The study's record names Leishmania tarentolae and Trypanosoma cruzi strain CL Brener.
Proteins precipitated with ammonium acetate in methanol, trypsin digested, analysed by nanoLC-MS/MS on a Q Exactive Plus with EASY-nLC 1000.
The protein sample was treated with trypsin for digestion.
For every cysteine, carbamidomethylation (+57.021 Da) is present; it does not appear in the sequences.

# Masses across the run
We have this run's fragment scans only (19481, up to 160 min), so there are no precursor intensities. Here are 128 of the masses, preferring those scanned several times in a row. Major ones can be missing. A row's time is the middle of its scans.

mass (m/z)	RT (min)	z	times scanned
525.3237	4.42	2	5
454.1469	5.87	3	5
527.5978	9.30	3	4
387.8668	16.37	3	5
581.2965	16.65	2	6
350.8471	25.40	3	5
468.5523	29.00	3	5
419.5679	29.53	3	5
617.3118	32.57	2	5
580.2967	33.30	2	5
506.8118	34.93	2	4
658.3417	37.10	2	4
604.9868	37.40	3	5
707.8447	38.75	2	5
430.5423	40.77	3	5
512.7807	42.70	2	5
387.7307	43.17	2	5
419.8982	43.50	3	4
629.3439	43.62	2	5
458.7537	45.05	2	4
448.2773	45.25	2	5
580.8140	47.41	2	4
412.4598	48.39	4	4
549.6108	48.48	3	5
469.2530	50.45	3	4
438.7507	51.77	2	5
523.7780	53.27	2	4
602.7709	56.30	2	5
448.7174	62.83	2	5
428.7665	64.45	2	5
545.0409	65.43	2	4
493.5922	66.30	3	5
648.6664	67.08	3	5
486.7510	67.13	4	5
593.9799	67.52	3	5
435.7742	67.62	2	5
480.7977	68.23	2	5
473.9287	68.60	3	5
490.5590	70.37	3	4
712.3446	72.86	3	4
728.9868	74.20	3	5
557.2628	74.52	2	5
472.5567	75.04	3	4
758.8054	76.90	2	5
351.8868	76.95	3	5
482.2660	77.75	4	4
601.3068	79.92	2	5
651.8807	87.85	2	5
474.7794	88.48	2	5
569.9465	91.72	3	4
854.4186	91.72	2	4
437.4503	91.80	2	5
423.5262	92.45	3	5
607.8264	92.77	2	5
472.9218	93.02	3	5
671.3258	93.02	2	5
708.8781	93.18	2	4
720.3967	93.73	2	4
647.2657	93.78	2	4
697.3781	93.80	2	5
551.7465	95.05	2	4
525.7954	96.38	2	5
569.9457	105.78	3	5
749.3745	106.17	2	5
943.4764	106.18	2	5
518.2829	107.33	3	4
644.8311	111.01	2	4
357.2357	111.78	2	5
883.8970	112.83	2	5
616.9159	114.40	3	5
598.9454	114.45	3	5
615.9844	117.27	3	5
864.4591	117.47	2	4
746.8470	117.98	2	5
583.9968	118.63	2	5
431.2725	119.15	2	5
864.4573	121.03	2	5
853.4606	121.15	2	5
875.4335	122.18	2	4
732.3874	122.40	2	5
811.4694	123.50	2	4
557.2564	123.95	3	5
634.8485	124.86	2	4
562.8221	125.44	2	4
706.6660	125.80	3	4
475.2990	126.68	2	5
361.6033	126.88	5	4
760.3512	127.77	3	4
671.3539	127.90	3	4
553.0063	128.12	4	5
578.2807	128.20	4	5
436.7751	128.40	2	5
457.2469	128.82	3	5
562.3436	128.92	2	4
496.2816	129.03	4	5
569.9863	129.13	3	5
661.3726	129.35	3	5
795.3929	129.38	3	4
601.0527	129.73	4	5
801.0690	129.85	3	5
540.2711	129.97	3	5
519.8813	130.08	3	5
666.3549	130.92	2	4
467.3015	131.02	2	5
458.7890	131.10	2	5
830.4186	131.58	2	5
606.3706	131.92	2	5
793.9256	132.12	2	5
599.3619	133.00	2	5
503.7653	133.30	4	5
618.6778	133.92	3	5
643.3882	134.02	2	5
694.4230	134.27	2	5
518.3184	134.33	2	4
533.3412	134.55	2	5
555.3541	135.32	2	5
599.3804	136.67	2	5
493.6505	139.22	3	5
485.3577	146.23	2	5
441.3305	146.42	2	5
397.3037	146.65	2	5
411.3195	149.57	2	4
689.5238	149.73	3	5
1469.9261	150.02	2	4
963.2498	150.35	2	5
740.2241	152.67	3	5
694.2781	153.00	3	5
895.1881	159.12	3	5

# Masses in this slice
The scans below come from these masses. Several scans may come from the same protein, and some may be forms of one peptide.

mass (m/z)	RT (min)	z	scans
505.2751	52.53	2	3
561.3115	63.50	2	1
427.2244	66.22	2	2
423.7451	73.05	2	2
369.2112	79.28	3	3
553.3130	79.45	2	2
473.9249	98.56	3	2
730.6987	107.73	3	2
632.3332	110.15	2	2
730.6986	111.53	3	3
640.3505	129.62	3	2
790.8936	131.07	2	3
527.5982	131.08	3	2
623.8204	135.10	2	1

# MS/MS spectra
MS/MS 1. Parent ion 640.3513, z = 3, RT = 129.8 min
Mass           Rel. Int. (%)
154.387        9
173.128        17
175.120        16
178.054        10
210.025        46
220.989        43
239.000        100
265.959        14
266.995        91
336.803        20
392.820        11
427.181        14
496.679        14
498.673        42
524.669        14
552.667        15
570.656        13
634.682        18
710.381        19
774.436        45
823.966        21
What each peak is: y1+ (175.12), y11++ (710.38), y12++ (774.44), y13++ (823.97), prec-NH3+++ (634.68)
Best match: NGTVKQFEITEEVLRR
Probability correct: 90%

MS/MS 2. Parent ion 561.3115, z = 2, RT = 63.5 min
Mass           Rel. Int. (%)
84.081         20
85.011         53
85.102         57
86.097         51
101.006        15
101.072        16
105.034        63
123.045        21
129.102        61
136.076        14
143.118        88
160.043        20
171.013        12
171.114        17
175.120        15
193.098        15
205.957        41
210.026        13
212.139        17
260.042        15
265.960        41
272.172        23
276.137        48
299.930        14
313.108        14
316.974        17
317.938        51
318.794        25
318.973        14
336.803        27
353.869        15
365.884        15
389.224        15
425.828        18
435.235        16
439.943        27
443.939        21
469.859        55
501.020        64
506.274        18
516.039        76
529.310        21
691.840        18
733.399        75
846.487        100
What each peak is: y1+ (175.12), y2+ (272.17), y3+ (435.24), y4+ (506.27), y6+ (733.40), y7+ (846.49), b2+ (276.14), b3+ (389.22), b2-CH4SO+ (212.14), prec-CH4SO++ (529.31), immonium K-NH3 (84.08), immonium L/I (86.10), immonium Y (136.08)
Best match: M(ox)KLNIAYPR
Probability correct: 99%

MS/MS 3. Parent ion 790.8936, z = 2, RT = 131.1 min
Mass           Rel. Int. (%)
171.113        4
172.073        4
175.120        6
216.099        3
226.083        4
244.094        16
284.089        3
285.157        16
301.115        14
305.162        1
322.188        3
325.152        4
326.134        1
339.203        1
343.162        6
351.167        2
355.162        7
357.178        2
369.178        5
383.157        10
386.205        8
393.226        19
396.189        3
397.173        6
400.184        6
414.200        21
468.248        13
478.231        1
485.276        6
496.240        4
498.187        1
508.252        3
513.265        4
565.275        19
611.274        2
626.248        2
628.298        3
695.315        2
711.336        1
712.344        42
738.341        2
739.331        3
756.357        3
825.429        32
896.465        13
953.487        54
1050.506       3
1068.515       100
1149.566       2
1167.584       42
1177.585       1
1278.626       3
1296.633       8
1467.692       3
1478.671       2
What each peak is: y1+ (175.12), y2+ (322.19), y3+ (393.23), y4+ (508.25), y5+ (565.28), y6+ (712.34), y7+ (825.43), y8+ (896.47), y9+ (953.49), y10+ (1068.52), y11+ (1167.58), y12+ (1296.63), y14+ (1467.69), b2+ (171.11), b3+ (285.16), b4+ (414.20), b5+ (513.27), b6+ (628.30), b8+ (756.36), y2-NH3+ (305.16), y6-NH3+ (695.32), y10-H2O+ (1050.51), y11-H2O+ (1149.57), y12-H2O+ (1278.63), b4-H2O+ (396.19), b4-NH3+ (397.17), b5-NH3+ (496.24), b6-NH3+ (611.27), b8-H2O+ (738.34), b8-NH3+ (739.33), a4+ (386.21), a5+ (485.28), GN internal (172.07), NE-CO internal (216.10), NE-H2O internal (226.08), NE internal (244.09), GNE internal (301.12), NEV-H2O internal (325.15), NEV internal (343.16), DGAI internal (357.18), GNEV internal (400.18)
Best match: LGNEVDGAIFGDAFR
Probability correct: 90%

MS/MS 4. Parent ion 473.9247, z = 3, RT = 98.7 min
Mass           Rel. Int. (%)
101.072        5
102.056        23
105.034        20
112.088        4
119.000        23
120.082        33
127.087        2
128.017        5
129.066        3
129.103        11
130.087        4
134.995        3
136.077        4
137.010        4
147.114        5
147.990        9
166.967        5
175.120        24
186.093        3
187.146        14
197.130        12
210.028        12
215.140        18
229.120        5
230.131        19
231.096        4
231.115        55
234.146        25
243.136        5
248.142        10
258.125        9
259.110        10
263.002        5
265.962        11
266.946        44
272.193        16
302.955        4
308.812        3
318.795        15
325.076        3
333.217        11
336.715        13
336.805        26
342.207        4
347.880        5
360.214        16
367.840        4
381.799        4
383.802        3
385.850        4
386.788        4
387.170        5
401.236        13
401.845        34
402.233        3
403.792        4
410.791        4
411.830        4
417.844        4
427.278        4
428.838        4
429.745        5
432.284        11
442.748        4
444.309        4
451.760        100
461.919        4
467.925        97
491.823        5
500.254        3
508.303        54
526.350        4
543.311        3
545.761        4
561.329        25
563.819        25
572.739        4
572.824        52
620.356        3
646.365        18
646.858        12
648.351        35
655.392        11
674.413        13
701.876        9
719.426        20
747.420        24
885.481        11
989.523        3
What each peak is: y1+ (175.12), y3+ (444.31), y4++ (272.19), y5++ (336.72), y6++ (401.24), y7++ (451.76), y8++ (508.30), y9++ (572.82), y10++ (646.37), y3-NH3+ (427.28), y4-NH3+ (526.35), y5-NH3+ (655.39), y7-NH3+ (885.48), y9-H2O++ (563.82), b2-H2O+ (258.13), b2-NH3+ (259.11), b3-H2O+ (387.17), b4-H2O+ (500.25), a1+ (101.07), a2+ (248.14), prec-H2O+++ (467.93), EV internal (229.12), EI internal (243.14), EVL internal (342.21), immonium E (102.06), immonium R-NH3 (112.09), immonium F (120.08)
Best match: QFEITEEVLRR
Probability correct: 99%
Another precursor seems to contribute: TIRYNVLEVVSK, 3+, precursor 474.28. Ions: y1+ (147.11), b2+ (215.14), y2+ (234.15), y3+ (333.22), y4+ (432.28), y5+ (561.33), b5+ (648.35), y6+ (674.41), b6+ (747.42)

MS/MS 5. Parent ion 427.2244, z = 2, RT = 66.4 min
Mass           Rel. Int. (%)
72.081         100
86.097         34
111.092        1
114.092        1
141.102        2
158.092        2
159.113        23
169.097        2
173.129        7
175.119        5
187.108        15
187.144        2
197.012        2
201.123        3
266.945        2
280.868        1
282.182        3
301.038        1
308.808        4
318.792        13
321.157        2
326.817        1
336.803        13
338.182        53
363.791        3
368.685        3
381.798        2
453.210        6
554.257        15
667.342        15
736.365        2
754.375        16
What each peak is: y1+ (175.12), y2+ (338.18), y3+ (453.21), y4+ (554.26), y5+ (667.34), y6+ (754.38), b2+ (187.11), y1-NH3+ (158.09), y2-NH3+ (321.16), y6-H2O+ (736.37), y6-H2O++ (368.69), b2-H2O+ (169.10), b3-H2O+ (282.18), a2+ (159.11), SL-CO internal (173.13), SL internal (201.12), immonium V (72.08), immonium L/I (86.10)
Best match: VSLTDYR
Probability correct: 99%

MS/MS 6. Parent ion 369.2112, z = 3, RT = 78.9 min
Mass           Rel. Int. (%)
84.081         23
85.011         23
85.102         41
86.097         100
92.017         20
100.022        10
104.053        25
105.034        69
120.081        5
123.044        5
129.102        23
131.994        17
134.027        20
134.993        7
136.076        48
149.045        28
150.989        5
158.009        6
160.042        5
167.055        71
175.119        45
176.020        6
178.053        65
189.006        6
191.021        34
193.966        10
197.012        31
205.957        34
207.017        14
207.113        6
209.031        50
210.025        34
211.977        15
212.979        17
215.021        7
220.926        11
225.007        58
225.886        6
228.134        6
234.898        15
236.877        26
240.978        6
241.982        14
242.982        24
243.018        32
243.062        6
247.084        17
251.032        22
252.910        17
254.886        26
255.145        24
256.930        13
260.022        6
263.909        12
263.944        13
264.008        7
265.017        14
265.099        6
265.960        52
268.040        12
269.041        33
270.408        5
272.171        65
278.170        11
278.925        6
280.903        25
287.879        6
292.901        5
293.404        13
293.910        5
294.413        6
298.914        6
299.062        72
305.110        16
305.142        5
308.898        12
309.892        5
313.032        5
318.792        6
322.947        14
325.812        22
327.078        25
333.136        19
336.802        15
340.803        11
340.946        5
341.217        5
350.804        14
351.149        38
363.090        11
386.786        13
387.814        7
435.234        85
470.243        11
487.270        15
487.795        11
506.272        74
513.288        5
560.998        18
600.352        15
Against scan 2, this peptide measures about 16.00 Da lighter. Recurring here: that scan's y1+, y2+, y3+ and y4+.
What each peak is: y1+ (175.12), y2+ (272.17), y3+ (435.23), y4+ (506.27), y8++ (487.80), b4+ (487.27), b5+ (600.35), y2-NH3+ (255.15), b4-NH3+ (470.24), LNI internal (341.22), immonium K-NH3 (84.08), immonium L/I (86.10), immonium M (104.05), immonium Y (136.08)
Best match: MKLNIAYPR
Probability correct: 99%

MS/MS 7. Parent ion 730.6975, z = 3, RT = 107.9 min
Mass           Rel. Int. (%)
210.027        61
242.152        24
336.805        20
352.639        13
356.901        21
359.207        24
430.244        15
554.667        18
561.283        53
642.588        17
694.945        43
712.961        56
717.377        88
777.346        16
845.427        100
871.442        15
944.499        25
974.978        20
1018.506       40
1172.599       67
What each peak is: y3+ (359.21), y4+ (430.24), y5+ (561.28), y7+ (717.38), y8+ (845.43), y9+ (944.50), y11+ (1172.60), y19++ (974.98), b2+ (242.15), b9+ (871.44), b10+ (1018.51)
Best match: LQGGSDKQGFPMVQGVMAPSR
Probability correct: 90%

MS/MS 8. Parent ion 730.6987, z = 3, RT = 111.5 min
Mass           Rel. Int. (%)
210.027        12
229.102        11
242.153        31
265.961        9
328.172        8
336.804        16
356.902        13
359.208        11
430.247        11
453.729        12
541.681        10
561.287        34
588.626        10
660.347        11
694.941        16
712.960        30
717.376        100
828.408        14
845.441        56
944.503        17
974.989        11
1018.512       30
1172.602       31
The same precursor as scan 7, but 4 min later. Shared peaks include scan 7's y3+, y4+, y5+, y7+, y8+, y9+, y11+ and y19++.
What each peak is: y3+ (359.21), y4+ (430.25), y5+ (561.29), y6+ (660.35), y7+ (717.38), y8+ (845.44), y9+ (944.50), y11+ (1172.60), y19++ (974.99), b2+ (242.15), b10+ (1018.51), y8-NH3+ (828.41), PM internal (229.10), PMV internal (328.17)
Best match: LQGGSDKQGFPMVQGVMAPSR
Probability correct: 90%

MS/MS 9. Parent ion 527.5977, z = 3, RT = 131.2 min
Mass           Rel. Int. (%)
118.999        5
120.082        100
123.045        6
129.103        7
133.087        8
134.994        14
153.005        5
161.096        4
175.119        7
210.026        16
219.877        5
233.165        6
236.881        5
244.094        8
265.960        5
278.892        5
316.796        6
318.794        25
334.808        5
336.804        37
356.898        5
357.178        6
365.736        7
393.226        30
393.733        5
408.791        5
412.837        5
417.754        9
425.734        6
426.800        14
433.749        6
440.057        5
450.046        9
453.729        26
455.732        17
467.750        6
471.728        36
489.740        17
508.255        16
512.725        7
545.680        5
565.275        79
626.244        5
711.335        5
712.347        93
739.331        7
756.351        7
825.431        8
The same neutral mass as scan 3, at another charge and at about the same time. Recurring here: scan 3's b8+, y1+, y3+, y4+, y5+, y6+ and y7+.
What each peak is: y1+ (175.12), y3+ (393.23), y4+ (508.26), y5+ (565.28), y6+ (712.35), y7+ (825.43), b8+ (756.35), b8-NH3+ (739.33), NE internal (244.09), DGAI internal (357.18), immonium F (120.08)
Best match: LGNEVDGAIFGDAFR
Probability correct: 90%

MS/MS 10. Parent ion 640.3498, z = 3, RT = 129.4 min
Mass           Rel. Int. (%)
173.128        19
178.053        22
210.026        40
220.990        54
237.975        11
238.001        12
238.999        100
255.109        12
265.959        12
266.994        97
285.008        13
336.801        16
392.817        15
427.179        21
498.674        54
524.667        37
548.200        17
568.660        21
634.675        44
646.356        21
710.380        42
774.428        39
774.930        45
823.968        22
The same precursor as scan 1 and at about the same time. Shared peaks include that scan's y11++, y12++ and y13++.
What each peak is: y10++ (646.36), y11++ (710.38), y12++ (774.43), y13++ (823.97), b3-H2O+ (255.11), prec-NH3+++ (634.68), y12++ isotope (774.93)
Best match: NGTVKQFEITEEVLRR
Probability correct: 90%

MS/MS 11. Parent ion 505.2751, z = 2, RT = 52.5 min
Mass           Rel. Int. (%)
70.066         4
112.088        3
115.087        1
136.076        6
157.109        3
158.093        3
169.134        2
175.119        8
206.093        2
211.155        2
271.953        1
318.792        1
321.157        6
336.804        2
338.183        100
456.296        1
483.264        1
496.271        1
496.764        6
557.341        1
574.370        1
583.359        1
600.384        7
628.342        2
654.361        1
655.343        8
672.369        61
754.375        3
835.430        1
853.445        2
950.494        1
Relative to scan 5, the neutral mass is about 156.10 Da heavier. Shared peaks include that scan's y1+, y2+ and y6+.
What each peak is: y1+ (175.12), y2+ (338.18), y6+ (754.38), y7+ (853.45), b4+ (456.30), b5+ (557.34), b6+ (672.37), b7+ (835.43), y1-H2O+ (157.11), y1-NH3+ (158.09), y2-NH3+ (321.16), b6-H2O+ (654.36), b6-NH3+ (655.34), prec-H2O++ (496.27), prec-NH3++ (496.76), immonium R-NH3 (112.09), immonium Y (136.08)
Best match: RVSLTDYR
Probability correct: 99%

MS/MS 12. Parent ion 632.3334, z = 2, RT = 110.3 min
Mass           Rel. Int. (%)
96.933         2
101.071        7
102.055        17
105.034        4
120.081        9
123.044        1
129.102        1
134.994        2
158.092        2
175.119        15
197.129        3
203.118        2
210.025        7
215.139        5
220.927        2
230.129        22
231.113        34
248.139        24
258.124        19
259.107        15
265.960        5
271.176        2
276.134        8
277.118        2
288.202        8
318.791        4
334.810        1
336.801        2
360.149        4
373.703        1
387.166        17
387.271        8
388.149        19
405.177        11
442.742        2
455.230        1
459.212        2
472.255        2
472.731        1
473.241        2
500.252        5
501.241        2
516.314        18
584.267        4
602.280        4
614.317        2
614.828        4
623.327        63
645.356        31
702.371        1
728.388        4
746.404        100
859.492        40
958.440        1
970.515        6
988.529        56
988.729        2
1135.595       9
Against scan 4, this peptide measures about 156.10 Da lighter. Shared peaks include scan 4's y1+. Shifted by that mass, divided by the ion's charge: that scan's y3+ to 288.20 (y2+ here), y7++ to 373.70 (y6++ here).
What each peak is: y1+ (175.12), y2+ (288.20), y3+ (387.27), y4+ (516.31), y5+ (645.36), y6+ (746.40), y6++ (373.70), y7+ (859.49), y8+ (988.53), y9+ (1135.60), b2+ (276.13), b3+ (405.18), y1-NH3+ (158.09), y2-NH3+ (271.18), y6-H2O+ (728.39), y8-H2O+ (970.52), b2-H2O+ (258.12), b2-NH3+ (259.11), b3-H2O+ (387.17), b3-NH3+ (388.15), b4-H2O+ (500.25), b5-NH3+ (602.28), a1+ (101.07), a2+ (248.14), prec-H2O++ (623.33), IT-H2O internal (197.13), IT internal (215.14), FE internal (277.12), immonium E (102.06), immonium F (120.08)
Best match: QFEITEEVLR
Probability correct: 99%

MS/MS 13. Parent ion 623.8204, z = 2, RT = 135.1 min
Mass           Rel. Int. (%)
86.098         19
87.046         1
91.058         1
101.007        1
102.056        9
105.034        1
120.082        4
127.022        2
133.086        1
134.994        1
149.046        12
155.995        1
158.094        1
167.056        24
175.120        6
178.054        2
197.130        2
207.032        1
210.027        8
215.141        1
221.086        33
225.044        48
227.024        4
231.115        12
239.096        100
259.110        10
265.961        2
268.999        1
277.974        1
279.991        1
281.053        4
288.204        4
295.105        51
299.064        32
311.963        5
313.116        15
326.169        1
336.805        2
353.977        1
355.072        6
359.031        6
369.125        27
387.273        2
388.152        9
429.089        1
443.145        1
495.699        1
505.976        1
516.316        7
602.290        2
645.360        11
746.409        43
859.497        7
Relative to scan 12, this peptide measures about 17.03 Da lighter. The peaks in common include scan 12's y1+, y2+, y3+, y4+, y5+, y6+ and y7+. Moved by the same mass: that scan's b2+ to 259.11, b3+ to 388.15.
What each peak is: y1+ (175.12), y2+ (288.20), y3+ (387.27), y4+ (516.32), y5+ (645.36), y6+ (746.41), y7+ (859.50), b2+ (259.11), b3+ (388.15), b5+ (602.29), y1-NH3+ (158.09), a2+ (231.12), immonium L/I (86.10), immonium E (102.06), immonium F (120.08)
Best match: (pyro)-QFEITEEVLR
Probability correct: 99%

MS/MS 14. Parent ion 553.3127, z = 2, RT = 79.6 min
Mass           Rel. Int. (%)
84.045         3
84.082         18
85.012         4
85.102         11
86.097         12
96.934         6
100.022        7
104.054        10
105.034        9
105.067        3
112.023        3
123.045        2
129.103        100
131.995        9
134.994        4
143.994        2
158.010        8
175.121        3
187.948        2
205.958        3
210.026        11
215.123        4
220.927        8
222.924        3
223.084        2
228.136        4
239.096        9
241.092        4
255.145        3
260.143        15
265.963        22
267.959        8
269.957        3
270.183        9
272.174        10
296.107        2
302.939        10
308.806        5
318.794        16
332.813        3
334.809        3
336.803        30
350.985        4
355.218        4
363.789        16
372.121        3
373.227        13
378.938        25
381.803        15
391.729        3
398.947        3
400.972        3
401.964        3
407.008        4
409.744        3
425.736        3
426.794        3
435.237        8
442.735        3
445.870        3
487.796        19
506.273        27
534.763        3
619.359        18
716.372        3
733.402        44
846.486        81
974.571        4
Same neutral mass as scan 6, in a different charge state. Recurring here: that scan's y1+, y2+, y3+, y4+ and y8++.
What each peak is: y1+ (175.12), y2+ (272.17), y3+ (435.24), y4+ (506.27), y5+ (619.36), y6+ (733.40), y7+ (846.49), y8+ (974.57), y8++ (487.80), b2+ (260.14), b3+ (373.23), y2-NH3+ (255.15), y6-NH3+ (716.37), b3-H2O+ (355.22), immonium K-NH3 (84.08), immonium L/I (86.10), immonium M (104.05)
Best match: MKLNIAYPR
Probability correct: 99%

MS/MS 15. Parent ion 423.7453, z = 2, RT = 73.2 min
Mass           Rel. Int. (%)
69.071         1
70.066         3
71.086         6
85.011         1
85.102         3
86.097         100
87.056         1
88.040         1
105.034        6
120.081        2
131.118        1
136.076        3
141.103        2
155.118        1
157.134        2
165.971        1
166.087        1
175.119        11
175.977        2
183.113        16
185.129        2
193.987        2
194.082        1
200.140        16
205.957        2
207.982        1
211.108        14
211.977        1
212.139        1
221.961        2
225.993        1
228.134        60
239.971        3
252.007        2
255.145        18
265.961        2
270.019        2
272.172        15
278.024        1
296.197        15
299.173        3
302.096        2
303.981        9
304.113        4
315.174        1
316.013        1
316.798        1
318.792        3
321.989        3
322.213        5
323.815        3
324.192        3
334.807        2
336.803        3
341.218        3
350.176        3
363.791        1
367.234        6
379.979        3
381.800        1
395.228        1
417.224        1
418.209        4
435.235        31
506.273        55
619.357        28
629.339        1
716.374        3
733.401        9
Compared with scan 14, the neutral mass is about 259.13 Da lighter. Shared peaks include that scan's y1+, y2+, y3+, y4+, y5+ and y6+.
What each peak is: y1+ (175.12), y2+ (272.17), y3+ (435.24), y4+ (506.27), y5+ (619.36), y6+ (733.40), b2+ (228.13), b3+ (341.22), y2-NH3+ (255.15), y3-H2O+ (417.22), y3-NH3+ (418.21), y6-NH3+ (716.37), b2-NH3+ (211.11), b3-NH3+ (324.19), b4-NH3+ (395.23), a2+ (200.14), IA-CO internal (157.13), IA internal (185.13), NIA internal (299.17), immonium P (70.07), immonium L/I (86.10), immonium N (87.06), immonium Y (136.08)
Best match: LNIAYPR
Probability correct: 99%

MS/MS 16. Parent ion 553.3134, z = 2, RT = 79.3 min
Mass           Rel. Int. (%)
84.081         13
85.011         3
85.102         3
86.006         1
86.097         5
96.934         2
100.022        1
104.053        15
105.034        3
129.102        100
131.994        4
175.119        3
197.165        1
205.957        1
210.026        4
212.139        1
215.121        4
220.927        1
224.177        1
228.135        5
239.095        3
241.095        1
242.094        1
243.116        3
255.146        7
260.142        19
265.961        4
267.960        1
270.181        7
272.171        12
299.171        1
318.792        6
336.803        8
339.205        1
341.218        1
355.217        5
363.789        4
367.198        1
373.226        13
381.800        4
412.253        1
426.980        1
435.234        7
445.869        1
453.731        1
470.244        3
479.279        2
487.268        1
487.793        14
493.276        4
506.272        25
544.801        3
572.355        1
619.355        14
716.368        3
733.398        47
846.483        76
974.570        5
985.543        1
Same neutral mass as scan 6, at another charge and at about the same time. Recurring here: that scan's b4+, y1+, y2+, y3+, y4+ and y8++.
What each peak is: y1+ (175.12), y2+ (272.17), y3+ (435.23), y4+ (506.27), y5+ (619.36), y6+ (733.40), y7+ (846.48), y8+ (974.57), y8++ (487.79), b2+ (260.14), b3+ (373.23), b4+ (487.27), y2-NH3+ (255.15), y6-NH3+ (716.37), y8-NH3++ (479.28), b2-NH3+ (243.12), b3-H2O+ (355.22), b4-NH3+ (470.24), prec-NH3++ (544.80), LN internal (228.14), NIA internal (299.17), LNI internal (341.22), LNIA internal (412.25), immonium K-NH3 (84.08), immonium L/I (86.10), immonium M (104.05)
Best match: MKLNIAYPR
Probability correct: 99%

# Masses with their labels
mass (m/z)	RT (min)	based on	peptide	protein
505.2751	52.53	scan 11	RVSLTDYR	40S ribosomal protein S6 (Q4DSU0)
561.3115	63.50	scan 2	M(ox)KLNIAYPR	40S ribosomal protein S6 (Q4DSU0)
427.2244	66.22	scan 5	VSLTDYR	40S ribosomal protein S6 (Q4DSU0)
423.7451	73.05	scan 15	LNIAYPR	40S ribosomal protein S6 (Q4DSU0)
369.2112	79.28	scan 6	MKLNIAYPR	40S ribosomal protein S6 (Q4DSU0)
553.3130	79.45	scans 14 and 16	MKLNIAYPR	40S ribosomal protein S6 (Q4DSU0)
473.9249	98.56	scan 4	QFEITEEVLRR	40S ribosomal protein S6 (Q4DSU0)
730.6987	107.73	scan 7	LQGGSDKQGFPMVQGVMAPSR	40S ribosomal protein S6 (Q4DSU0)
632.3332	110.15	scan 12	QFEITEEVLR	40S ribosomal protein S6 (Q4DSU0)
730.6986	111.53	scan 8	LQGGSDKQGFPMVQGVMAPSR	40S ribosomal protein S6 (Q4DSU0)
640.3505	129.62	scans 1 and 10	NGTVKQFEITEEVLRR	40S ribosomal protein S6 (Q4DSU0)
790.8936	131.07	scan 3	LGNEVDGAIFGDAFR	40S ribosomal protein S6 (Q4DSU0)
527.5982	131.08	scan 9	LGNEVDGAIFGDAFR	40S ribosomal protein S6 (Q4DSU0)
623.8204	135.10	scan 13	(pyro)-QFEITEEVLR	40S ribosomal protein S6 (Q4DSU0)

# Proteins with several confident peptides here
- Scans 1, 2, 3, 4, 5, 6, 7, 8, 9, 10, 11, 12, 13, 14, 15 and 16: 9 peptides of 40S ribosomal protein S6 (Tc00.1047053510769.49, Q4DSU0, Trypanosoma cruzi). These scans cover residues 1-47 and 53-73 of its 250 residues.